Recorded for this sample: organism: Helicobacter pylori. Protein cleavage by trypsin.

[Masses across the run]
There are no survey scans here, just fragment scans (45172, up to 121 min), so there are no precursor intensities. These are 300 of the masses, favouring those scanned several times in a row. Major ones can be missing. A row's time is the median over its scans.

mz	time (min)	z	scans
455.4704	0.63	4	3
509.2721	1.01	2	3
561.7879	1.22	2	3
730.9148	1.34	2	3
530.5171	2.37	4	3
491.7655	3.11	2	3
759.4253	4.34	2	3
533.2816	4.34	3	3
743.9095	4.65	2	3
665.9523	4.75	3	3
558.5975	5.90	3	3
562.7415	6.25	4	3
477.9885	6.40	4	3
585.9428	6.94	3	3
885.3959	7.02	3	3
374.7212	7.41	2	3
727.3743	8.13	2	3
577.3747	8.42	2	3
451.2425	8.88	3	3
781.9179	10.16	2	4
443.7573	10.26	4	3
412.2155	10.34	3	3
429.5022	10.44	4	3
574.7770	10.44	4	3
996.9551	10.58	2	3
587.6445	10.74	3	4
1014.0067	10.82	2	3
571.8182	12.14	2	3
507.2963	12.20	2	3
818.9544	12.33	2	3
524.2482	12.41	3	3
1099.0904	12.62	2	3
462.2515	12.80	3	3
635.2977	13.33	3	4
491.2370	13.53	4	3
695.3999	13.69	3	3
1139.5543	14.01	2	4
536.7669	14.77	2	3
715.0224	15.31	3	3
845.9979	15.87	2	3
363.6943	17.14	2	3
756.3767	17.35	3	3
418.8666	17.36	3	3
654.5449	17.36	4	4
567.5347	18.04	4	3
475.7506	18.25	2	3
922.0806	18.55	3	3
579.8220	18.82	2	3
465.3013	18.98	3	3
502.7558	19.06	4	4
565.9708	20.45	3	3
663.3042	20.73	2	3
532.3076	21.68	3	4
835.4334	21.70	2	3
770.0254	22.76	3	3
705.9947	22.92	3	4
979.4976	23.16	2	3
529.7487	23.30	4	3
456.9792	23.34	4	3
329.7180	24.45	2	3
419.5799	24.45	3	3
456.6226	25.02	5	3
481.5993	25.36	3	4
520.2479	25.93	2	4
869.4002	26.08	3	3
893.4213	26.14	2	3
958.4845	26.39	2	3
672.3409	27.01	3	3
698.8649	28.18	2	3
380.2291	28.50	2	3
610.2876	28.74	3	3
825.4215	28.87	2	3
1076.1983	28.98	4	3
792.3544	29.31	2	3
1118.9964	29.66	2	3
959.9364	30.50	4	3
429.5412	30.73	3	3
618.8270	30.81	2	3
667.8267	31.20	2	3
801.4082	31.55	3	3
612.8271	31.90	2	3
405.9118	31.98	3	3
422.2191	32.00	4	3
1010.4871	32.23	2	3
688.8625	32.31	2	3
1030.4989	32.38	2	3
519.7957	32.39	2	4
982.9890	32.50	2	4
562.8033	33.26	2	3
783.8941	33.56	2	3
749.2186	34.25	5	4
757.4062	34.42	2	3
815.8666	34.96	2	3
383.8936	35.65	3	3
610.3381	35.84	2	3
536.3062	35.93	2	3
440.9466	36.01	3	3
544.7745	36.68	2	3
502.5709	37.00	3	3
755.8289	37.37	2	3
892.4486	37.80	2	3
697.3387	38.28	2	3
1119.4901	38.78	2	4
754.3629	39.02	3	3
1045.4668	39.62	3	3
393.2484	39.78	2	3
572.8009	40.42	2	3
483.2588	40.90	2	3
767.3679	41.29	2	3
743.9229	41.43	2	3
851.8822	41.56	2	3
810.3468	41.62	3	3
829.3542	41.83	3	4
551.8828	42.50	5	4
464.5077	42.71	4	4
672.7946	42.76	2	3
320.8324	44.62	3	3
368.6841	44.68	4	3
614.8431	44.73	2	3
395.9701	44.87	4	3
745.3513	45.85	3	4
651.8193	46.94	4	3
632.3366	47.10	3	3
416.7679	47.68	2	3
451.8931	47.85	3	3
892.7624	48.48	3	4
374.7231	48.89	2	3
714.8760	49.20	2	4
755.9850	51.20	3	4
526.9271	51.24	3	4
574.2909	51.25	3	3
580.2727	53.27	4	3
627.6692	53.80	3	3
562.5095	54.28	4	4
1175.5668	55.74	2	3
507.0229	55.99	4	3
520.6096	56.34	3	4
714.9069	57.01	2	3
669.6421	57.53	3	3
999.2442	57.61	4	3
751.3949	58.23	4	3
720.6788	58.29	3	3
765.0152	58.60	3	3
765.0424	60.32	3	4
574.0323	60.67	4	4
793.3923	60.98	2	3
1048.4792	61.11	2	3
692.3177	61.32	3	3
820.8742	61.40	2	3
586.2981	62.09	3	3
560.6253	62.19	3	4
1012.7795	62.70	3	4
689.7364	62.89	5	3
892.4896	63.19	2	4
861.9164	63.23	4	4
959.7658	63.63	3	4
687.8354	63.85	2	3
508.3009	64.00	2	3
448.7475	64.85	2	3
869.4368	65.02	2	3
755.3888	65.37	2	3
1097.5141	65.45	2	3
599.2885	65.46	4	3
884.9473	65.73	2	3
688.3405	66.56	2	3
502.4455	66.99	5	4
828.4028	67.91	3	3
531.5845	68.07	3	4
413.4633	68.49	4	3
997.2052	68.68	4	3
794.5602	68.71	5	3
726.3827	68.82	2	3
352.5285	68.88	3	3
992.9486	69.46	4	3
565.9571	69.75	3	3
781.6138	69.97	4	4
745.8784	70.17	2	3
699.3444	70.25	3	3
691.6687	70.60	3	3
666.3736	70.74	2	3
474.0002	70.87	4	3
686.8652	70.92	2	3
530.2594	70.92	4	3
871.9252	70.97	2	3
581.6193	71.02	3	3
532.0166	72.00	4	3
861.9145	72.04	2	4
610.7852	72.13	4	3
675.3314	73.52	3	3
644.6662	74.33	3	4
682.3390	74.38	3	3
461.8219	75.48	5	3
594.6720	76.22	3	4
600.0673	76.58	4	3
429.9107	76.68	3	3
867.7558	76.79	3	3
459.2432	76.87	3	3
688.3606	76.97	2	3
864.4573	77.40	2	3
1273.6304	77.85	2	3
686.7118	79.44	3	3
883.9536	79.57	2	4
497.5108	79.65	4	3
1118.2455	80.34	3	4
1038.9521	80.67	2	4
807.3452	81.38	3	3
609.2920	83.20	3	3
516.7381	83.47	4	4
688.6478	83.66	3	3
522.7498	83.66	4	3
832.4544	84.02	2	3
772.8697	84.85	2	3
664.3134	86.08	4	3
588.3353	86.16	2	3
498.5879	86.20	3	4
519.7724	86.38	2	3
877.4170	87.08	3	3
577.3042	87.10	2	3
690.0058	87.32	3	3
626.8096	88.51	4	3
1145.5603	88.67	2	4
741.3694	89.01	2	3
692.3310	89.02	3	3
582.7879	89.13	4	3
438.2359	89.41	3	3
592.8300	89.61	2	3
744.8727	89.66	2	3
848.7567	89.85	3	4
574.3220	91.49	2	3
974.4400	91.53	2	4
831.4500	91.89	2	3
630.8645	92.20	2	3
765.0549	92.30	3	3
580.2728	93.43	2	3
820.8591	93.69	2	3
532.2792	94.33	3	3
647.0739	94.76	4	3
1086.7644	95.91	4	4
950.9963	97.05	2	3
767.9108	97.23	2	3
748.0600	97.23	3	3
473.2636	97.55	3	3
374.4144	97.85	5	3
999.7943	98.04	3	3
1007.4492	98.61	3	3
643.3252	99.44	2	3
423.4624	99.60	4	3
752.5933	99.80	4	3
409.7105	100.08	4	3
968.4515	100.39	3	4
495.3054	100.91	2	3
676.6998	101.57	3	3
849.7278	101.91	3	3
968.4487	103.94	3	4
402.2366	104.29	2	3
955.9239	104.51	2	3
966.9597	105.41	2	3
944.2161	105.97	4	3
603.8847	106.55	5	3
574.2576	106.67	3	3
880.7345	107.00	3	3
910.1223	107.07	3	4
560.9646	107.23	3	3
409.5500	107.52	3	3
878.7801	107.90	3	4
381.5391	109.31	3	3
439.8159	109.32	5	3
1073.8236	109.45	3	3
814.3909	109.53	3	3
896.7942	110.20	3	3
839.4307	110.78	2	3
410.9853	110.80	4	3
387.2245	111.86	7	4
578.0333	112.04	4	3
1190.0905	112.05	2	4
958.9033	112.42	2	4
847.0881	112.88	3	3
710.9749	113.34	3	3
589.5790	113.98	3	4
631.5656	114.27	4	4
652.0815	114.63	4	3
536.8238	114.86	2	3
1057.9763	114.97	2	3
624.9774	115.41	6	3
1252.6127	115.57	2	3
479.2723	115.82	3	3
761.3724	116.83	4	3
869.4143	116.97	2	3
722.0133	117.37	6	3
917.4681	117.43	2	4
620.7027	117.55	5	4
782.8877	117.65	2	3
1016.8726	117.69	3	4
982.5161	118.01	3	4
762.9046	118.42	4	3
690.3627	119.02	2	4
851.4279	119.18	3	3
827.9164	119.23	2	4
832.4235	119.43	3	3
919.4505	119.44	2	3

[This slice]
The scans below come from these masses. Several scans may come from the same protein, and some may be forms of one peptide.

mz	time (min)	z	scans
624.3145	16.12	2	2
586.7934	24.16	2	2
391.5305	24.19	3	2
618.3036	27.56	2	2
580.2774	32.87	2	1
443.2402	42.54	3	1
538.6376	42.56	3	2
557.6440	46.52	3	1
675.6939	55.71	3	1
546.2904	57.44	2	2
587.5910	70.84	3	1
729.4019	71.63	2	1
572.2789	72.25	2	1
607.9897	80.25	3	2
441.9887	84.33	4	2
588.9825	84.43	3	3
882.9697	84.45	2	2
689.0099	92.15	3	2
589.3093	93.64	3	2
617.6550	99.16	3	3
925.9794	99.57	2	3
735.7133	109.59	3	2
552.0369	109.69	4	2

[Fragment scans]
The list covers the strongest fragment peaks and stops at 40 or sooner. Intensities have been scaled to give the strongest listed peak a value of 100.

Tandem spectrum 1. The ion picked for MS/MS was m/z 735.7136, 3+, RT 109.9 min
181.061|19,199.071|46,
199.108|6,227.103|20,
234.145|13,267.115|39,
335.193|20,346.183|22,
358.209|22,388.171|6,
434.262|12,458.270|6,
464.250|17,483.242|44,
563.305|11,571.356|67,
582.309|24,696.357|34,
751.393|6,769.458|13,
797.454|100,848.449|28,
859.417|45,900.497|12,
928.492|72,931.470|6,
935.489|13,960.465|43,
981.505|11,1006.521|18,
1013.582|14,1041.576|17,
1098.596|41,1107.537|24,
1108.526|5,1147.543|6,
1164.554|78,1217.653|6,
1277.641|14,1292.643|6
Rank 1: RSTILPEMIGFTYNVHNGR
How sure: confident
From: Small ribosomal subunit protein uS19 (rpsS, Q9ZJR7)
Fragment ions: y3 (346.18) | y4 (483.24) | y5 (582.31) | y6 (696.36) | y7 (859.42) | y8 (960.47) | y9 (1107.54) | y10 (1164.55) | y11 (1277.64) | y17++ (981.51) | b4 (458.27) | b5 (571.36) | b7 (797.45) | b8 (928.49) | b9 (1041.58) | b10 (1098.60) | a7 (769.46) | a8 (900.50) | a9 (1013.58) | internal-PE-CO (199.11) | internal-PE (227.10)

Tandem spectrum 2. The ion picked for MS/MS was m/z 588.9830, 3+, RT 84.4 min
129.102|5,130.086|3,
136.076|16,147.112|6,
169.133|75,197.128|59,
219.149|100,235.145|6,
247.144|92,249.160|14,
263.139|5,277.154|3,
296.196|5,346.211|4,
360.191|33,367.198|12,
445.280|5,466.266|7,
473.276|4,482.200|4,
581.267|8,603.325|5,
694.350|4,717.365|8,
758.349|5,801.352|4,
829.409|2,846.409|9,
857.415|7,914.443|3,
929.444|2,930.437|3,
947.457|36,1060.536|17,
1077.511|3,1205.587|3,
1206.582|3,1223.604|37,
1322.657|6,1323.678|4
Rank 1: VFVPVYITENHVGYK
How sure: confident
From: Small ribosomal subunit protein uS19 (rpsS, Q9ZJR7)
Fragment ions: y1 (147.11) | y3 (367.20) | y4 (466.27) | y5 (603.33) | y6 (717.37) | y7 (846.41) | y8 (947.46) | y9 (1060.54) | y10 (1223.60) | b2 (247.14) | b3 (346.21) | y1-H2O (129.10) | y1-NH3 (130.09) | y8-H2O (929.44) | y8-NH3 (930.44) | y10-H2O (1205.59) | y10-NH3 (1206.58) | a2 (219.15) | internal-VP-CO (169.13) | internal-VP (197.13) | internal-VY-CO (235.15) | internal-YI-CO (249.16) | internal-VY (263.14) | internal-YI (277.15) | internal-VPV (296.20) | internal-PVY (360.19) | internal-PVYI (473.28) | internal-TENH (482.20) | Y immonium (136.08)

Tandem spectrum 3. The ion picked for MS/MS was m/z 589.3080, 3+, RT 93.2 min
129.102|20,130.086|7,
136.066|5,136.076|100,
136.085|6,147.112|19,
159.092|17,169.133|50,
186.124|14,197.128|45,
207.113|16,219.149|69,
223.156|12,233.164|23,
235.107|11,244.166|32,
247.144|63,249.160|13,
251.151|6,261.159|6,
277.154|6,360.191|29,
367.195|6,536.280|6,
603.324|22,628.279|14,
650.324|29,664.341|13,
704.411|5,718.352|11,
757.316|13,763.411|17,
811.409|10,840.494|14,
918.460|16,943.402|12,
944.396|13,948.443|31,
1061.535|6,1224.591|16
Relative to scan 2, the neutral mass is about 0.97 Da heavier. Shared peaks include that scan's b2, y1, y3 and y5. Shifted by that mass: scan 2's y6 to 718.35, y8 to 948.44, y10 to 1224.59.
Rank 1: VFVPVYITEN[Deamidated]HVGYK
How sure: confident
From: Small ribosomal subunit protein uS19 (rpsS, Q9ZJR7)
Fragment ions: y1 (147.11) | y3 (367.20) | y5 (603.32) | y6 (718.35) | y8 (948.44) | y9 (1061.54) | y10 (1224.59) | b2 (247.14) | y1-H2O (129.10) | y1-NH3 (130.09) | a2 (219.15) | internal-VP-CO (169.13) | internal-VP (197.13) | internal-YI-CO (249.16) | internal-YI (277.15) | internal-PVY (360.19) | Y immonium (136.08)

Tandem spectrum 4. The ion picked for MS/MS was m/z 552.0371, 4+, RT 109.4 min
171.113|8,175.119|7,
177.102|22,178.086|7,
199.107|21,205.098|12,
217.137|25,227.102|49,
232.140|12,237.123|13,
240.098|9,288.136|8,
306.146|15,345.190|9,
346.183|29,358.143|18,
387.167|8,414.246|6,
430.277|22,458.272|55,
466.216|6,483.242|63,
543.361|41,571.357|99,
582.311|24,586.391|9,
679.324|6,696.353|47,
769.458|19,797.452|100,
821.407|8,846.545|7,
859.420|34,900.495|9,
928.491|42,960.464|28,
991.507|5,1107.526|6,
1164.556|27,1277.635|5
The same neutral mass as scan 1, in a different charge state and at about the same time. The peaks in common include scan 1's y4, y5, y6, y7, y8, y9, y10 and y11.
Rank 1: RSTILPEMIGFTYNVHNGR
How sure: confident
From: Small ribosomal subunit protein uS19 (rpsS, Q9ZJR7)
Fragment ions: y1 (175.12) | y2 (232.14) | y3 (346.18) | y4 (483.24) | y5 (582.31) | y6 (696.35) | y7 (859.42) | y8 (960.46) | y9 (1107.53) | y10 (1164.56) | y11 (1277.64) | b3 (345.19) | b4 (458.27) | b5 (571.36) | b7 (797.45) | b8 (928.49) | y4-NH3 (466.22) | y6-NH3 (679.32) | a4 (430.28) | a5 (543.36) | a7 (769.46) | a8 (900.50) | internal-IG (171.11) | internal-GF-CO (177.10) | internal-PE-CO (199.11) | internal-GF (205.10) | internal-PE (227.10) | internal-GFT-H2O (288.14) | internal-GFT (306.15) | internal-PEM (358.14)

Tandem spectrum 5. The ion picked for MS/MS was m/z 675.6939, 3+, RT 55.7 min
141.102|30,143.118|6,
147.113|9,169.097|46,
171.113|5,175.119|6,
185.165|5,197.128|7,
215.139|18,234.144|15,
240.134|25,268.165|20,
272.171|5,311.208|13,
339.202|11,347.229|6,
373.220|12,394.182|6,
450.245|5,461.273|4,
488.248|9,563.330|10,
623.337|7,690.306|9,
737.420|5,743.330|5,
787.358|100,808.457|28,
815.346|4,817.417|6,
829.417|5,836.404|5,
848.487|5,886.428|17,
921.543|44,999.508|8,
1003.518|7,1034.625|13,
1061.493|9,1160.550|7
Rank 1: VAVFNLASSNELTISNFAK
How sure: unlikely
From: Cytotoxin-associated protein A (cagA, F8WLR7), if the peptide is right
Fragment ions: y1 (147.11) | y4++ (240.13) | b2 (171.11) | b10 (1003.52) | a2 (143.12)

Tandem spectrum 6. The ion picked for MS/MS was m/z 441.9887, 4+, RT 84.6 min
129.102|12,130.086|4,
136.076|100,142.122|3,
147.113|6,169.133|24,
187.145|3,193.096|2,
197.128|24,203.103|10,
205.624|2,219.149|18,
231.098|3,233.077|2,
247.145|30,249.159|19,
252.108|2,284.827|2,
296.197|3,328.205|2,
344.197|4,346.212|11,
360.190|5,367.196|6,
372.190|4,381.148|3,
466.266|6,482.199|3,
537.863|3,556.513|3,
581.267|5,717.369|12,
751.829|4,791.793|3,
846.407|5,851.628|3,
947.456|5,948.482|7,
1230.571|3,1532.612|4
The same neutral mass as scan 2, at another charge and at about the same time. The peaks in common include that scan's b2, b3, y1, y3, y4, y6, y7 and y8.
Rank 1: VFVPVYITENHVGYK
How sure: confident
From: Small ribosomal subunit protein uS19 (rpsS, Q9ZJR7)
Fragment ions: y1 (147.11) | y3 (367.20) | y4 (466.27) | y6 (717.37) | y7 (846.41) | y8 (947.46) | b2 (247.15) | b3 (346.21) | y1-H2O (129.10) | y1-NH3 (130.09) | b3-H2O (328.21) | a2 (219.15) | internal-VP-CO (169.13) | internal-VP (197.13) | internal-TE-CO (203.10) | internal-TE (231.10) | internal-NH (252.11) | internal-VPV (296.20) | internal-FVP (344.20) | internal-PVY (360.19) | internal-ENH (381.15) | internal-TENH (482.20) | Y immonium (136.08)

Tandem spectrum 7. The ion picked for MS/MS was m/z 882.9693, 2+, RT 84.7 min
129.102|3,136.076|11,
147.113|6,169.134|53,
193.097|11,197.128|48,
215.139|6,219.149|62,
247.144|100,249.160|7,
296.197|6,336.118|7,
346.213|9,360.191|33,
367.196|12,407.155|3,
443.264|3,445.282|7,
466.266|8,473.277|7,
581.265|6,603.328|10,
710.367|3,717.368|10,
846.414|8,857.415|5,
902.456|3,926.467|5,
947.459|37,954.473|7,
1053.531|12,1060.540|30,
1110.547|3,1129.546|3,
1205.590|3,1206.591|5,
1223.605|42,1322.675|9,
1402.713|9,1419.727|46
The same neutral mass as scan 6, at another charge and at about the same time. Recurring here: scan 6's b2, b3, y1, y3, y4, y6, y7 and y8.
Rank 1: VFVPVYITENHVGYK
How sure: confident
From: Small ribosomal subunit protein uS19 (rpsS, Q9ZJR7)
Fragment ions: y1 (147.11) | y3 (367.20) | y4 (466.27) | y5 (603.33) | y6 (717.37) | y7 (846.41) | y8 (947.46) | y9 (1060.54) | y10 (1223.61) | y11 (1322.68) | y12 (1419.73) | y12++ (710.37) | b2 (247.14) | b3 (346.21) | b4 (443.26) | y1-H2O (129.10) | y10-H2O (1205.59) | a2 (219.15) | internal-VP-CO (169.13) | internal-VP (197.13) | internal-IT (215.14) | internal-VPV (296.20) | internal-PVY (360.19) | internal-PVYI (473.28) | Y immonium (136.08)

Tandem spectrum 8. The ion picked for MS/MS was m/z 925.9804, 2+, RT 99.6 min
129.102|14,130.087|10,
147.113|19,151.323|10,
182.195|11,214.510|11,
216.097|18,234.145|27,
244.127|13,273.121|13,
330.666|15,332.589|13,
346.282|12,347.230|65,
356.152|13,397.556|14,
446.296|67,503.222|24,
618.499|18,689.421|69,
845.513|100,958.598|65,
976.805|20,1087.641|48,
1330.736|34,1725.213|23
Rank 1: SANTFNEEIGVSGVVLSK
How sure: confident
From: Signal recognition particle protein (ffh, P56005)
Fragment ions: y1 (147.11) | y2 (234.15) | y3 (347.23) | y4 (446.30) | y7 (689.42) | y9 (845.51) | y10 (958.60) | y11 (1087.64) | y13 (1330.74) | b3 (273.12) | y1-H2O (129.10) | y1-NH3 (130.09) | b4-H2O (356.15) | b5-H2O (503.22) | internal-NT (216.10)

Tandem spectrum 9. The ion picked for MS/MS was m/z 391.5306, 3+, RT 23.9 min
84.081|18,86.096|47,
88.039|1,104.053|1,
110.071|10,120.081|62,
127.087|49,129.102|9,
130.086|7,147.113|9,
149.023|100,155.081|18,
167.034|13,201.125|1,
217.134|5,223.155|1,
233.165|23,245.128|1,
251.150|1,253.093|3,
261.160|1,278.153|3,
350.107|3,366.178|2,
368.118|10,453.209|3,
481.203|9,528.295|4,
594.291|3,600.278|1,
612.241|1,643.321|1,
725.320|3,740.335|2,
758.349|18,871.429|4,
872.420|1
Rank 1: GPFIDDHLMK
How sure: confident
From: Small ribosomal subunit protein uS19 (rpsS, Q9ZJR7)
Fragment ions: y1 (147.11) | y2 (278.15) | y4 (528.30) | y5 (643.32) | y6 (758.35) | y7 (871.43) | b2 (155.08) | y1-H2O (129.10) | y1-NH3 (130.09) | y6-H2O (740.34) | a2 (127.09) | internal-PF-CO (217.13) | internal-HL-CO (223.16) | internal-FI-CO (233.17) | internal-PF (245.13) | internal-HL (251.15) | internal-DH (253.09) | internal-FI (261.16) | internal-DHL (366.18) | internal-DDH (368.12) | internal-IDDH (481.20) | internal-PFIDDH (725.32) | K-NH3 immonium (84.08) | L/I immonium (86.10) | D immonium (88.04) | M immonium (104.05) | H immonium (110.07) | F immonium (120.08)

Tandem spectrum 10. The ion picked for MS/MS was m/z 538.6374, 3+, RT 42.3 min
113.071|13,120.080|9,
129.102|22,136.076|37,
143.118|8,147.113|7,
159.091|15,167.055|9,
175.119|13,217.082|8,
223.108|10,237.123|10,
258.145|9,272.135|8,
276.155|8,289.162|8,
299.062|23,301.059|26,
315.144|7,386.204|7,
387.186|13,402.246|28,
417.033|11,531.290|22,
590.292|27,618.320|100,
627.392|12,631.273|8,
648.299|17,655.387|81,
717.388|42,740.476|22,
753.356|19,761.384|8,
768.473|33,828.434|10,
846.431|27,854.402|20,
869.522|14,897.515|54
Rank 1: RIALGSGLEVSEINR
How sure: confident
From: Signal recognition particle protein (ffh, P56005)
Fragment ions: y1 (175.12) | y2 (289.16) | y3 (402.25) | y4 (531.29) | y5 (618.32) | y6 (717.39) | y7 (846.43) | b7 (655.39) | b8 (768.47) | b9 (897.52) | y2-NH3 (272.14) | a7 (627.39) | a8 (740.48) | a9 (869.52) | internal-SE (217.08) | internal-LGS (258.15) | internal-SGLE (387.19)

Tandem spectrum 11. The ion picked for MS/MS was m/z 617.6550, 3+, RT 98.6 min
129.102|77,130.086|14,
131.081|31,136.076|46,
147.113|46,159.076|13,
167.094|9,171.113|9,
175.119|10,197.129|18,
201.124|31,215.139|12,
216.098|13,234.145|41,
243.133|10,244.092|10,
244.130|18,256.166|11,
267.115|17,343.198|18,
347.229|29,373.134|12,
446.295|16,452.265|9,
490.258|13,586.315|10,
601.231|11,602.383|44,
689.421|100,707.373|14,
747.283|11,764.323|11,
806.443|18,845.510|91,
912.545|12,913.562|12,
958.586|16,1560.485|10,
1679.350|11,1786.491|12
The same neutral mass as scan 8, at another charge. Recurring here: scan 8's y1, y2, y3, y4, y7, y9 and y10.
Rank 1: SANTFNEEIGVSGVVLSK
How sure: confident
From: Signal recognition particle protein (ffh, P56005)
Fragment ions: y1 (147.11) | y2 (234.15) | y3 (347.23) | y4 (446.30) | y6 (602.38) | y7 (689.42) | y9 (845.51) | y10 (958.59) | b2 (159.08) | b7 (764.32) | y1-H2O (129.10) | y1-NH3 (130.09) | y4-NH3++ (215.14) | a2 (131.08) | internal-IG (171.11) | internal-LS (201.12) | internal-NT (216.10) | internal-EI (243.13) | internal-NE (244.09) | internal-GVS (244.13) | internal-GVV (256.17) | internal-VSGV (343.20) | internal-NEE (373.13)

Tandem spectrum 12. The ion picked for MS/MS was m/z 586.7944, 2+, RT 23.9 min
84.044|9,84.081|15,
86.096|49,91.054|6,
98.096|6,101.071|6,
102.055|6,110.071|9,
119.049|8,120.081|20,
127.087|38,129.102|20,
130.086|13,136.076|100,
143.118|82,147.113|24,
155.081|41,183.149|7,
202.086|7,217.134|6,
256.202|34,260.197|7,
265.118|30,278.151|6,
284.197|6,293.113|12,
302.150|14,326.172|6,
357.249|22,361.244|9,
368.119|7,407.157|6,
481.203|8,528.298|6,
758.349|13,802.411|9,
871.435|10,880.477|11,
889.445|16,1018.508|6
Same neutral mass as scan 9, in a different charge state and at about the same time. Recurring here: that scan's b2, y1, y2, y4, y6 and y7.
Rank 1: GPFIDDHLMK
How sure: confident
From: Small ribosomal subunit protein uS19 (rpsS, Q9ZJR7)
Fragment ions: y1 (147.11) | y2 (278.15) | y4 (528.30) | y6 (758.35) | y7 (871.44) | y8 (1018.51) | b2 (155.08) | b3 (302.15) | y1-H2O (129.10) | y1-NH3 (130.09) | a2 (127.09) | internal-DDH (368.12) | internal-IDDH (481.20) | K-NH3 immonium (84.08) | L/I immonium (86.10) | H immonium (110.07) | F immonium (120.08)

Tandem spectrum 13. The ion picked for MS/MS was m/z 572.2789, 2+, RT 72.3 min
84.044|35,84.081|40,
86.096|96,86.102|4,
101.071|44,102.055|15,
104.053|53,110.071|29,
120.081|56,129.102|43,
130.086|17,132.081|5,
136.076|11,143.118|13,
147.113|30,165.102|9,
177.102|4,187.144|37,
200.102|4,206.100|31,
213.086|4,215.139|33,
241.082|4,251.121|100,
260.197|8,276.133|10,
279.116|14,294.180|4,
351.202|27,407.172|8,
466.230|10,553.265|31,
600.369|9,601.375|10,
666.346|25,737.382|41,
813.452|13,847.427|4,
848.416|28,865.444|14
Rank 1: MFQALSDGFK
How sure: confident
From: Signal recognition particle protein (ffh, P56005)
Fragment ions: y1 (147.11) | y2 (294.18) | y3 (351.20) | y4 (466.23) | y5 (553.27) | y6 (666.35) | y7 (737.38) | y8 (865.44) | b2 (279.12) | b3 (407.17) | y1-H2O (129.10) | y1-NH3 (130.09) | y8-H2O (847.43) | y8-NH3 (848.42) | a2 (251.12) | internal-QA (200.10) | internal-FQ (276.13) | Q-NH3 immonium (84.04) | K-NH3 immonium (84.08) | L/I immonium (86.10) | Q immonium (101.07) | M immonium (104.05) | F immonium (120.08)

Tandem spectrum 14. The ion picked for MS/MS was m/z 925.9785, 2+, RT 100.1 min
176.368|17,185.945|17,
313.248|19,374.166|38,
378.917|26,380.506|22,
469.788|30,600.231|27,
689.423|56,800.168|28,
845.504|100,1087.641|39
The same precursor as scan 8. Shared peaks include scan 8's y7, y9 and y11.
Rank 1: SANTFNEEIGVSGVVLSK
How sure: possible
From: Signal recognition particle protein (ffh, P56005), if the peptide is right
Fragment ions: y7 (689.42) | y9 (845.50) | y11 (1087.64) | b4 (374.17)

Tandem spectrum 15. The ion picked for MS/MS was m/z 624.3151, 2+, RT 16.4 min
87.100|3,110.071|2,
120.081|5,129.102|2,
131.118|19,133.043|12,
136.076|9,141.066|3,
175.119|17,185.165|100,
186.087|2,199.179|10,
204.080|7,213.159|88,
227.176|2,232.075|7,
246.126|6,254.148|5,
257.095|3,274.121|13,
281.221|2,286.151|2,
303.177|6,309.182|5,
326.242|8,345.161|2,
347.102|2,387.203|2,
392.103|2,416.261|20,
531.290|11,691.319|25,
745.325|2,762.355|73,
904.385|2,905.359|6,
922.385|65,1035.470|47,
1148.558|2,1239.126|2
Rank 1: VLLC[Carbamidomethyl]AC[Carbamidomethyl]DLQR
How sure: confident
From: Signal recognition particle protein (ffh, P56005)
Fragment ions: y1 (175.12) | y2 (303.18) | y3 (416.26) | y4 (531.29) | y5 (691.32) | y6 (762.36) | y7 (922.39) | y8 (1035.47) | y9 (1148.56) | b2 (213.16) | b3 (326.24) | y2-NH3 (286.15) | y6-NH3 (745.33) | y7-NH3 (905.36) | a2 (185.17) | internal-LL-CO (199.18) | internal-C[Carbamidomethyl]A-CO (204.08) | internal-LL (227.18) | internal-C[Carbamidomethyl]A (232.08) | internal-LC[Carbamidomethyl]-CO (246.13) | internal-LC[Carbamidomethyl] (274.12) | internal-LC[Carbamidomethyl]A (345.16) | internal-AC[Carbamidomethyl]D (347.10) | internal-LLC[Carbamidomethyl] (387.20) | internal-C[Carbamidomethyl]AC[Carbamidomethyl] (392.10) | C(cam) immonium (133.04)

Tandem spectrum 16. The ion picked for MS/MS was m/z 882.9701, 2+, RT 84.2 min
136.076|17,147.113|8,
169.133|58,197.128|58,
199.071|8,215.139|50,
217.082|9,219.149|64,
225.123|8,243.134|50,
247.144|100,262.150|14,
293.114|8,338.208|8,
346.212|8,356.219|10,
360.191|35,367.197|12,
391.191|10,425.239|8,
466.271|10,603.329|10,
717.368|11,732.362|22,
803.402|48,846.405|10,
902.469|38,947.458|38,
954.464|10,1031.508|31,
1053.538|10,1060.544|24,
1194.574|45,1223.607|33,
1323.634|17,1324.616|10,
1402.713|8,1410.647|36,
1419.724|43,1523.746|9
Same neutral mass as scan 6, at another charge and at about the same time. Shared peaks include that scan's b2, b3, y1, y3, y4, y6, y7 and y8.
Rank 1: VFVPVYITENHVGYK
How sure: confident
From: Small ribosomal subunit protein uS19 (rpsS, Q9ZJR7)
Fragment ions: y1 (147.11) | y3 (367.20) | y4 (466.27) | y5 (603.33) | y6 (717.37) | y7 (846.41) | y8 (947.46) | y9 (1060.54) | y10 (1223.61) | y12 (1419.72) | b2 (247.14) | b3 (346.21) | y12-NH3 (1402.71) | a2 (219.15) | internal-PVY (360.19) | Y immonium (136.08)
Probably co-isolated: EIISEYEVANNLESR, 2+, precursor 883.43. Ions: b2 (243.13) | y2 (262.15) | b3 (356.22) | y3 (391.19) | y6 (732.36) | y7 (803.40) | y8 (902.47) | y9 (1031.51) | y10 (1194.57) | y12 (1410.65)

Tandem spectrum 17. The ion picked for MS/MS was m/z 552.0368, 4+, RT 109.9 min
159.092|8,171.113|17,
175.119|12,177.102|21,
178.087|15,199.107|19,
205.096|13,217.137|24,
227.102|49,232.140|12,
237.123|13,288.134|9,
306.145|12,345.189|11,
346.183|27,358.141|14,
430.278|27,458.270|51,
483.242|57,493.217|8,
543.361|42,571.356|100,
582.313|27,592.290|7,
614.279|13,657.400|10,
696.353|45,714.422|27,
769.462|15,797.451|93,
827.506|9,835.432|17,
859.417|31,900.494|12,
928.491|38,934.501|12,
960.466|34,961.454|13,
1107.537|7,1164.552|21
The same neutral mass as scan 1, at another charge and at about the same time. Recurring here: that scan's y3, y4, y5, y6, y7, y8, y9 and y10.
Rank 1: RSTILPEMIGFTYNVHNGR
How sure: confident
From: Small ribosomal subunit protein uS19 (rpsS, Q9ZJR7)
Fragment ions: y1 (175.12) | y2 (232.14) | y3 (346.18) | y4 (483.24) | y5 (582.31) | y6 (696.35) | y7 (859.42) | y8 (960.47) | y9 (1107.54) | y10 (1164.55) | b3 (345.19) | b4 (458.27) | b5 (571.36) | b7 (797.45) | b8 (928.49) | a4 (430.28) | a5 (543.36) | a7 (769.46) | a8 (900.49) | internal-IG (171.11) | internal-GF-CO (177.10) | internal-PE-CO (199.11) | internal-GF (205.10) | internal-PE (227.10) | internal-GFT-H2O (288.13) | internal-GFT (306.15) | internal-PEM (358.14)

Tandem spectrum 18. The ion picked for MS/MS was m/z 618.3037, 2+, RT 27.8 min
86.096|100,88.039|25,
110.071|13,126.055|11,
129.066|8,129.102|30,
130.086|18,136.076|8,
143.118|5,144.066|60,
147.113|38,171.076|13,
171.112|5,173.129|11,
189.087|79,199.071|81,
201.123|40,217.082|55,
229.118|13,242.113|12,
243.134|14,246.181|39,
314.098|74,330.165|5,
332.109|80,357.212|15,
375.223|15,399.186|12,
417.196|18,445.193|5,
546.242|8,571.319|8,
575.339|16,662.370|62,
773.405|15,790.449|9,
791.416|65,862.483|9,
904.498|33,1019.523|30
Rank 1: DTDLESSLEVK
How sure: confident
From: Signal recognition particle protein (ffh, P56005)
Fragment ions: y1 (147.11) | y2 (246.18) | y3 (375.22) | y5 (575.34) | y6 (662.37) | y7 (791.42) | y8 (904.50) | y9 (1019.52) | b2 (217.08) | b3 (332.11) | b4 (445.19) | y1-H2O (129.10) | y1-NH3 (130.09) | y3-H2O (357.21) | y7-H2O (773.41) | b2-H2O (199.07) | b3-H2O (314.10) | a1 (88.04) | a2 (189.09) | a4 (417.20) | internal-SL-CO (173.13) | internal-SL (201.12) | internal-DL (229.12) | internal-LE (243.13) | internal-TDL (330.17) | L/I immonium (86.10)

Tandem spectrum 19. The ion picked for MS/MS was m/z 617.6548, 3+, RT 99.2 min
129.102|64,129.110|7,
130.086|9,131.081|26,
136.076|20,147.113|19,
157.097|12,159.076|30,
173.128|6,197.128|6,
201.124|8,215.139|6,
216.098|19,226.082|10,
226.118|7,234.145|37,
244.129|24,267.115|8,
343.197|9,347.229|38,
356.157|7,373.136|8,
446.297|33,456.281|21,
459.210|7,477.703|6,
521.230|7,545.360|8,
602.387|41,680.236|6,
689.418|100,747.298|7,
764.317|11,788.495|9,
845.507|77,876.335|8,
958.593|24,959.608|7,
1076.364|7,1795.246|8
Same precursor as scan 11. Shared peaks include that scan's y1, y2, y3, y4, y6, y7, y9 and y10.
Rank 1: SANTFNEEIGVSGVVLSK
How sure: confident
From: Signal recognition particle protein (ffh, P56005)
Fragment ions: y1 (147.11) | y2 (234.15) | y3 (347.23) | y4 (446.30) | y5 (545.36) | y6 (602.39) | y7 (689.42) | y8 (788.50) | y9 (845.51) | y10 (958.59) | b2 (159.08) | b5 (521.23) | b7 (764.32) | y1-H2O (129.10) | y1-NH3 (130.09) | y4-NH3++ (215.14) | b4-H2O (356.16) | b7-NH3 (747.30) | b8-NH3 (876.34) | a2 (131.08) | internal-GV (157.10) | internal-LS-CO (173.13) | internal-LS (201.12) | internal-NT (216.10) | internal-GVS-H2O (226.12) | internal-GVS (244.13) | internal-VSGV (343.20) | internal-NEE (373.14)

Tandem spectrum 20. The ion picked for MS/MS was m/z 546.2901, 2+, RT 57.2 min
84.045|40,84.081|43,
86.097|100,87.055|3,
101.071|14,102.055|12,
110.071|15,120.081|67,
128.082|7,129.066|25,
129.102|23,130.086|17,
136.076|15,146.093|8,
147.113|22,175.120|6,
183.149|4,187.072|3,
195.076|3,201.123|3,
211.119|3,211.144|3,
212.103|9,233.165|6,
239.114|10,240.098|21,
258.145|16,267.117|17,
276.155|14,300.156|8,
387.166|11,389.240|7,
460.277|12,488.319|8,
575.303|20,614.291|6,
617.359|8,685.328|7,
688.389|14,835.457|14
Rank 1: QQFLDALEK
How sure: confident
From: Signal recognition particle protein (ffh, P56005)
Fragment ions: y1 (147.11) | y2 (276.16) | y3 (389.24) | y4 (460.28) | y5 (575.30) | y6 (688.39) | y7 (835.46) | y1-H2O (129.10) | y1-NH3 (130.09) | y2-H2O (258.15) | b2-H2O (239.11) | b2-NH3 (240.10) | b3-NH3 (387.17) | b5-H2O (614.29) | b6-H2O (685.33) | a1 (101.07) | internal-DA (187.07) | internal-LDA (300.16) | E-H2O immonium (84.05) | K-NH3 immonium (84.08) | L/I immonium (86.10) | E immonium (102.06) | F immonium (120.08)

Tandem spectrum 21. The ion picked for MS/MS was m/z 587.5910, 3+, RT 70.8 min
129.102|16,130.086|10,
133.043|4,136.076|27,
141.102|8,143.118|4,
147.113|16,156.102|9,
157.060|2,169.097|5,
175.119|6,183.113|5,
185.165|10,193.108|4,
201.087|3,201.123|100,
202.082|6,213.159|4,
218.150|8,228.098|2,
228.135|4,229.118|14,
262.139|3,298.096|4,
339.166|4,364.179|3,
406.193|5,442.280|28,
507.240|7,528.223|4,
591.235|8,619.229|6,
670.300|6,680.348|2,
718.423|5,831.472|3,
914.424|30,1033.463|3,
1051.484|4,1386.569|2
Rank 1: DISSFC[Carbamidomethyl]HPFYTGSDK
How sure: confident
From: Large ribosomal subunit protein bL31 (rpmE, P66185)
Fragment ions: y1 (147.11) | y2 (262.14) | y4 (406.19) | y5 (507.24) | y6 (670.30) | y8 (914.42) | y9 (1051.48) | b2 (229.12) | y1-H2O (129.10) | y1-NH3 (130.09) | y9-H2O (1033.46) | a2 (201.12) | internal-C[Carbamidomethyl]H (298.10) | C(cam) immonium (133.04) | Y immonium (136.08)

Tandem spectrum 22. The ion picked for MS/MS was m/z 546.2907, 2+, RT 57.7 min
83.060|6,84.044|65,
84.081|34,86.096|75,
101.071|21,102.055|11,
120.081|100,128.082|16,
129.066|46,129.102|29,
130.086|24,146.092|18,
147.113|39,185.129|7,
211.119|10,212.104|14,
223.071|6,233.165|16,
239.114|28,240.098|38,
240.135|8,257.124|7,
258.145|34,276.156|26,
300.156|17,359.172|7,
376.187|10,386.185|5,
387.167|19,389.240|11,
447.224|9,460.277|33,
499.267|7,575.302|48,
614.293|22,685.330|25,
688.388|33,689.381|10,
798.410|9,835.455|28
The same precursor as scan 20. The peaks in common include that scan's y1, y2, y3, y4, y5, y6 and y7.
Rank 1: QQFLDALEK
How sure: confident
From: Signal recognition particle protein (ffh, P56005)
Fragment ions: y1 (147.11) | y2 (276.16) | y3 (389.24) | y4 (460.28) | y5 (575.30) | y6 (688.39) | y7 (835.46) | b2 (257.12) | y1-H2O (129.10) | y1-NH3 (130.09) | y2-H2O (258.15) | b2-H2O (239.11) | b2-NH3 (240.10) | b3-H2O (386.19) | b3-NH3 (387.17) | b4-H2O (499.27) | b5-H2O (614.29) | b6-H2O (685.33) | b7-H2O (798.41) | a1 (101.07) | internal-AL (185.13) | internal-LDA (300.16) | internal-FLD (376.19) | internal-FLDA (447.22) | E-H2O immonium (84.04) | K-NH3 immonium (84.08) | L/I immonium (86.10) | E immonium (102.06) | F immonium (120.08)

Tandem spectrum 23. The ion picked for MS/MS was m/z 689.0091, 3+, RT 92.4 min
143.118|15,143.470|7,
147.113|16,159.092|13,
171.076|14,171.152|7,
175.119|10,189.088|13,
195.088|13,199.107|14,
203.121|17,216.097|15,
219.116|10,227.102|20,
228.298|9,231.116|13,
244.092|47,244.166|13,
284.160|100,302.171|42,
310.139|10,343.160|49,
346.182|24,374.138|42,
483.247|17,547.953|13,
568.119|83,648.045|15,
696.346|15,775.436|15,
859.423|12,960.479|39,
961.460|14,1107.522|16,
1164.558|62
Relative to scan 17, the neutral mass is about 140.11 Da lighter. Shared peaks include scan 17's y1, y3, y4, y6, y7, y8, y9 and y10.
Rank 1: STILPEM[Oxidation]IGFTYNVHNGR
How sure: confident
From: Small ribosomal subunit protein uS19 (rpsS, Q9ZJR7)
Fragment ions: y1 (175.12) | y3 (346.18) | y4 (483.25) | y6 (696.35) | y7 (859.42) | y8 (960.48) | y9 (1107.52) | y10 (1164.56) | b2 (189.09) | b3 (302.17) | b2-H2O (171.08) | b3-H2O (284.16) | internal-PE-CO (199.11) | internal-PE (227.10) | internal-PEM[Oxidation] (374.14)

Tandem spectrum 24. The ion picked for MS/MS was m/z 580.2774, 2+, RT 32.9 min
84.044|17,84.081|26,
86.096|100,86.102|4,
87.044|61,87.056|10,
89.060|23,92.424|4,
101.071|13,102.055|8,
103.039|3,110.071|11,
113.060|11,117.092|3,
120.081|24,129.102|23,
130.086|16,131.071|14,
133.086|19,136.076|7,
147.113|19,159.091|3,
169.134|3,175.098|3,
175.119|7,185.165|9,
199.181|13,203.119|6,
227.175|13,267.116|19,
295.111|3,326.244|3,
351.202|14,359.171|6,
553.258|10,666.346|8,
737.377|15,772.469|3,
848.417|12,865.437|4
Against scan 13, the neutral mass is about 16.00 Da heavier. The peaks in common include scan 13's y1, y3, y5, y6, y7 and y8. Shifted by that mass: scan 13's b2 to 295.11.
Rank 1: M[Oxidation]FQALSDGFK
How sure: confident
From: Signal recognition particle protein (ffh, P56005)
Fragment ions: y1 (147.11) | y3 (351.20) | y5 (553.26) | y6 (666.35) | y7 (737.38) | y8 (865.44) | b2 (295.11) | y1-H2O (129.10) | y1-NH3 (130.09) | y8-NH3 (848.42) | b3-CH4SO (359.17) | a2 (267.12) | Q-NH3 immonium (84.04) | K-NH3 immonium (84.08) | L/I immonium (86.10) | Q immonium (101.07) | F immonium (120.08)

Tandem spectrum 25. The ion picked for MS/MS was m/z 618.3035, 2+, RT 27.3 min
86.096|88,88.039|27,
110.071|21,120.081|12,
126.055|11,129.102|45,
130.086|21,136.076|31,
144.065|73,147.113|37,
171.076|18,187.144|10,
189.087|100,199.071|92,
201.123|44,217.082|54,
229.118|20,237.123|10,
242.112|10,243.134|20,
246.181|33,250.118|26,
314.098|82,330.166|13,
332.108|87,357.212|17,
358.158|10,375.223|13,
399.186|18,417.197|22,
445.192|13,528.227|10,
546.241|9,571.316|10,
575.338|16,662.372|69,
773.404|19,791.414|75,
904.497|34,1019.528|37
Same precursor as scan 18. Recurring here: scan 18's y1, y2, y3, y5, y6, y7, y8 and y9.
Rank 1: DTDLESSLEVK
How sure: confident
From: Signal recognition particle protein (ffh, P56005)
Fragment ions: y1 (147.11) | y2 (246.18) | y3 (375.22) | y5 (575.34) | y6 (662.37) | y7 (791.41) | y8 (904.50) | y9 (1019.53) | b2 (217.08) | b3 (332.11) | b4 (445.19) | y1-H2O (129.10) | y1-NH3 (130.09) | y3-H2O (357.21) | y7-H2O (773.40) | b2-H2O (199.07) | b3-H2O (314.10) | a1 (88.04) | a2 (189.09) | a4 (417.20) | internal-SL (201.12) | internal-DL (229.12) | internal-LE (243.13) | internal-TDL (330.17) | internal-DLE (358.16) | L/I immonium (86.10)

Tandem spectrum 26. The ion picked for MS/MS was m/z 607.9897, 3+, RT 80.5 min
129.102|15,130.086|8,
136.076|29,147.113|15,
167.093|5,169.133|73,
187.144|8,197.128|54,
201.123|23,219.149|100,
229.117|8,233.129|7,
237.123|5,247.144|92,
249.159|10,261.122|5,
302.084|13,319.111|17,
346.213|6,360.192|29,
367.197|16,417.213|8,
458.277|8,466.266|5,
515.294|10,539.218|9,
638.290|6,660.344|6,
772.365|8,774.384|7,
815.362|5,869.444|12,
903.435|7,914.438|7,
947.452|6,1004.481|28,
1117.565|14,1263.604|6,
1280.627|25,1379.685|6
Against scan 2, the neutral mass is about 57.02 Da heavier. Shared peaks include scan 2's b2, b3, y1, y3 and y4. Shifted by that mass: scan 2's y5 to 660.34, y6 to 774.38, y7 to 903.44, y8 to 1004.48, y9 to 1117.57.
Rank 1: VFVPVYITENH[Carbamidomethyl]VGYK
How sure: probable
From: Small ribosomal subunit protein uS19 (rpsS, Q9ZJR7)
Fragment ions: y1 (147.11) | y3 (367.20) | y4 (466.27) | y5 (660.34) | y6 (774.38) | y7 (903.44) | y8 (1004.48) | y9 (1117.57) | y10 (1280.63) | y11 (1379.69) | b2 (247.14) | b3 (346.21) | y1-H2O (129.10) | y1-NH3 (130.09) | y10-NH3 (1263.60) | a2 (219.15) | internal-VP-CO (169.13) | internal-VP (197.13) | internal-PVY (360.19) | internal-TENH[Carbamidomethyl] (539.22) | Y immonium (136.08)

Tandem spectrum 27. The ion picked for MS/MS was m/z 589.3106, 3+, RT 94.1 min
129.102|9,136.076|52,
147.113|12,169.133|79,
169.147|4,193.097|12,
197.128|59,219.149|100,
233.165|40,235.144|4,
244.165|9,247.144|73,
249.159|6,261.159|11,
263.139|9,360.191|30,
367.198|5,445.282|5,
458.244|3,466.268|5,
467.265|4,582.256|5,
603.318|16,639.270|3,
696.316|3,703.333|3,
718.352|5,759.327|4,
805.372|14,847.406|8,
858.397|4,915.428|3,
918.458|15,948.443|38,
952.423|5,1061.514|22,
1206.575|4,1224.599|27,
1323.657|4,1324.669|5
The same precursor as scan 3. The peaks in common include scan 3's b2, y1, y3, y6, y8 and y10.
Rank 1: VFVPVYITEN[Deamidated]HVGYK
How sure: confident
From: Small ribosomal subunit protein uS19 (rpsS, Q9ZJR7)
Fragment ions: y1 (147.11) | y3 (367.20) | y4 (466.27) | y6 (718.35) | y8 (948.44) | y10 (1224.60) | y11 (1323.66) | b2 (247.14) | y1-H2O (129.10) | y10-H2O (1206.58) | a2 (219.15) | internal-VP-CO (169.13) | internal-VP (197.13) | internal-VY-CO (235.14) | internal-VY (263.14) | internal-PVY (360.19) | Y immonium (136.08) | y11 M+1 (1324.67)

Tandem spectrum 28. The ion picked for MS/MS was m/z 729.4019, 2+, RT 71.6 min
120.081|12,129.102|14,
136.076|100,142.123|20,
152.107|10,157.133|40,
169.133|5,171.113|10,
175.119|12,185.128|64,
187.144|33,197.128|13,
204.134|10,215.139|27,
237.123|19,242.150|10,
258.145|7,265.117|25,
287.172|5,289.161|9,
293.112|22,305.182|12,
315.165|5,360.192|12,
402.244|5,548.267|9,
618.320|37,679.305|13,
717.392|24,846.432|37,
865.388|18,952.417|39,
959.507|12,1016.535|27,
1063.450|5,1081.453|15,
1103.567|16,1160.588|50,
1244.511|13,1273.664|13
Against scan 10, this peptide measures about 156.10 Da lighter. Shared peaks include that scan's y1, y2, y3, y5, y6 and y7.
Rank 1: IALGSGLEVSEINR
How sure: confident
From: Signal recognition particle protein (ffh, P56005)
Fragment ions: y1 (175.12) | y2 (289.16) | y3 (402.24) | y5 (618.32) | y6 (717.39) | y7 (846.43) | y8 (959.51) | y9 (1016.54) | y10 (1103.57) | y11 (1160.59) | y12 (1273.66) | b2 (185.13) | a2 (157.13) | internal-LG (171.11) | internal-ALG (242.15) | internal-LGS (258.15) | internal-LGSG (315.17)

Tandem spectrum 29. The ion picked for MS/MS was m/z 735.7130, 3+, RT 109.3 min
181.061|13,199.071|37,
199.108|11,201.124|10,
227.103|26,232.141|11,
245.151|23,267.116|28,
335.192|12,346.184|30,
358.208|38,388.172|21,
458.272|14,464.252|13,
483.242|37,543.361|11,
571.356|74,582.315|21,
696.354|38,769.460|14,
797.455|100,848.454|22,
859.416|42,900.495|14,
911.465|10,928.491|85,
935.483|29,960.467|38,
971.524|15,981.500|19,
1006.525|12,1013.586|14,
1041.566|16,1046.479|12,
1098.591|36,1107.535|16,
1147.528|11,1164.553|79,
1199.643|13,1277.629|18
Same neutral mass as scan 17, at another charge. The peaks in common include scan 17's y3, y4, y5, y6, y7, y8, y9 and y10.
Rank 1: RSTILPEMIGFTYNVHNGR
How sure: confident
From: Small ribosomal subunit protein uS19 (rpsS, Q9ZJR7)
Fragment ions: y2 (232.14) | y3 (346.18) | y4 (483.24) | y5 (582.32) | y6 (696.35) | y7 (859.42) | y8 (960.47) | y9 (1107.54) | y10 (1164.55) | y11 (1277.63) | y17++ (981.50) | b4 (458.27) | b5 (571.36) | b7 (797.46) | b8 (928.49) | b9 (1041.57) | b10 (1098.59) | y10-NH3 (1147.53) | b8-NH3 (911.47) | a5 (543.36) | a7 (769.46) | a8 (900.50) | a9 (1013.59) | internal-PE-CO (199.11) | internal-PE (227.10)

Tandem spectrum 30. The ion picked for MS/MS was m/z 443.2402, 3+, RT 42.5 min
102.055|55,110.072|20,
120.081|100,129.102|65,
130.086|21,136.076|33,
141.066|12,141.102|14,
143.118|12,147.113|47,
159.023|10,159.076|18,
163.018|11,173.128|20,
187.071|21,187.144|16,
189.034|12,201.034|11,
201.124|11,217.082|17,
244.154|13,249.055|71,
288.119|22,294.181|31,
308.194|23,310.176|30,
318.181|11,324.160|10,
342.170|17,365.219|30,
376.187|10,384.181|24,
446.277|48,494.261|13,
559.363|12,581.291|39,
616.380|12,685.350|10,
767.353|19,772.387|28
Rank 1: not identified
Part of the spectrum fits: KFLGLGESEAFK, 3+, precursor 442.58. Ions: y1 (147.11) | y2 (294.18) | y3 (365.22) | b4 (446.28) | y4 (494.26) | b5 (559.36) | y5 (581.29) | b6 (616.38) | y7 (767.35)

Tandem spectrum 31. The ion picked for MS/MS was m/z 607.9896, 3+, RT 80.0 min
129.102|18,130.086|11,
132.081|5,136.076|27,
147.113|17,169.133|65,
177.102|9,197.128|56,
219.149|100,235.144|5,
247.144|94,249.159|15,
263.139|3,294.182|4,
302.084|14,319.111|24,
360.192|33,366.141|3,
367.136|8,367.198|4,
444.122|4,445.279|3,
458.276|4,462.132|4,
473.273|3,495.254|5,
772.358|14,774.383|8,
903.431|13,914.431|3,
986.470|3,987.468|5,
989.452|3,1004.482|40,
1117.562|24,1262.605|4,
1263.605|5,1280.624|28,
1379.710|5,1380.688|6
The same precursor as scan 26. The peaks in common include scan 26's b2, y1, y3, y6, y7, y8, y9 and y10.
Rank 1: VFVPVYITENH[Carbamidomethyl]VGYK
How sure: likely
From: Small ribosomal subunit protein uS19 (rpsS, Q9ZJR7), if the peptide is right
Fragment ions: y1 (147.11) | y3 (367.20) | y6 (774.38) | y7 (903.43) | y8 (1004.48) | y9 (1117.56) | y10 (1280.62) | b2 (247.14) | y1-H2O (129.10) | y1-NH3 (130.09) | y8-H2O (986.47) | y10-H2O (1262.61) | y10-NH3 (1263.61) | a2 (219.15) | internal-VP-CO (169.13) | internal-VP (197.13) | internal-VY-CO (235.14) | internal-VY (263.14) | internal-PVY (360.19) | internal-PVYI (473.27) | Y immonium (136.08)

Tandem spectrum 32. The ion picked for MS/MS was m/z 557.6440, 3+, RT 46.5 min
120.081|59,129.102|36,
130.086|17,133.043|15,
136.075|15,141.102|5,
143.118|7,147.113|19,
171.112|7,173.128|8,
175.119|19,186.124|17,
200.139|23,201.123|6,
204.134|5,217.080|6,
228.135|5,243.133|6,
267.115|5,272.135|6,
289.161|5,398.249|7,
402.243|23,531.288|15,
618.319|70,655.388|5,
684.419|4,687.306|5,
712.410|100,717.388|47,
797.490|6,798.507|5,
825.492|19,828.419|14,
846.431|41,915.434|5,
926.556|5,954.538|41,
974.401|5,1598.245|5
Relative to scan 10, the neutral mass is about 57.02 Da heavier. Shared peaks include scan 10's y1, y2, y3, y4, y5, y6 and y7. Shifted by that mass: scan 10's b7 to 712.41, b8 to 825.49, b9 to 954.54.
Rank 1: [Carbamidomethyl]-RIALGSGLEVSEINR
How sure: likely
From: Signal recognition particle protein (ffh, P56005), if the peptide is right
Fragment ions: y1 (175.12) | y2 (289.16) | y3 (402.24) | y4 (531.29) | y5 (618.32) | y6 (717.39) | y7 (846.43) | b3 (398.25) | b6 (655.39) | b7 (712.41) | b8 (825.49) | b9 (954.54) | y2-NH3 (272.14) | y7-H2O (828.42) | a7 (684.42) | internal-LG-CO (143.12) | internal-LG (171.11) | internal-IN-CO (200.14) | internal-SE (217.08) | internal-IN (228.14) | internal-LE (243.13)

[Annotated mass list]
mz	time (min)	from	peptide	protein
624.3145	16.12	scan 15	VLLC[Carbamidomethyl]AC[Carbamidomethyl]DLQR	ffh
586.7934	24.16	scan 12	GPFIDDHLMK	rpsS
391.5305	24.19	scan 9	GPFIDDHLMK	rpsS
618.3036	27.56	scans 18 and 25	DTDLESSLEVK	ffh
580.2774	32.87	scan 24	M[Oxidation]FQALSDGFK	ffh
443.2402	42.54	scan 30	unassigned	-
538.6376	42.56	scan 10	RIALGSGLEVSEINR	ffh
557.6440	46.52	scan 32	[Carbamidomethyl]-RIALGSGLEVSEINR (uncertain)	ffh, if the peptide is right
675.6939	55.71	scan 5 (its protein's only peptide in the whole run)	VAVFNLASSNELTISNFAK (only a guess)	cagA, if the peptide is right (rests on one peptide)
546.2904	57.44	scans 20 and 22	QQFLDALEK	ffh
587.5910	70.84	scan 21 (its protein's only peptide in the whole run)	DISSFC[Carbamidomethyl]HPFYTGSDK	rpmE (rests on one peptide)
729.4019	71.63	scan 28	IALGSGLEVSEINR	ffh
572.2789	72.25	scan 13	MFQALSDGFK	ffh
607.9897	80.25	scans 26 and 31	VFVPVYITENH[Carbamidomethyl]VGYK	rpsS
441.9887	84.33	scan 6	VFVPVYITENHVGYK	rpsS
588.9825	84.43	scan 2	VFVPVYITENHVGYK	rpsS
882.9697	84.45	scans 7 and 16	VFVPVYITENHVGYK	rpsS
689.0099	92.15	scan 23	STILPEM[Oxidation]IGFTYNVHNGR	rpsS
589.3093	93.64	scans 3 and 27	VFVPVYITEN[Deamidated]HVGYK	rpsS
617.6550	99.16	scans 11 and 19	SANTFNEEIGVSGVVLSK	ffh
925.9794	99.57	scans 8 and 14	SANTFNEEIGVSGVVLSK	ffh
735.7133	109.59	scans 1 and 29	RSTILPEMIGFTYNVHNGR	rpsS
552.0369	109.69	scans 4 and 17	RSTILPEMIGFTYNVHNGR	rpsS

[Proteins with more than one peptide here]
- Scans 1, 2, 3, 4, 6, 7, 9, 12, 16, 17, 23, 26, 27 and 29: 4 peptides of Small ribosomal subunit protein uS19 (rpsS, Q9ZJR7). These scans cover residues 8-17 and 37-70 of its 93 residues. Scan 31 may belong here too.
- Scans 8, 10, 11, 13, 15, 18, 19, 20, 22, 24, 25 and 28: 7 peptides of Signal recognition particle protein (ffh, P56005). These scans cover residues 1-10, 65-73, 125-134, 224-241, 357-367 and 394-408 of its 448 residues. Scans 14 and 32 may belong here too.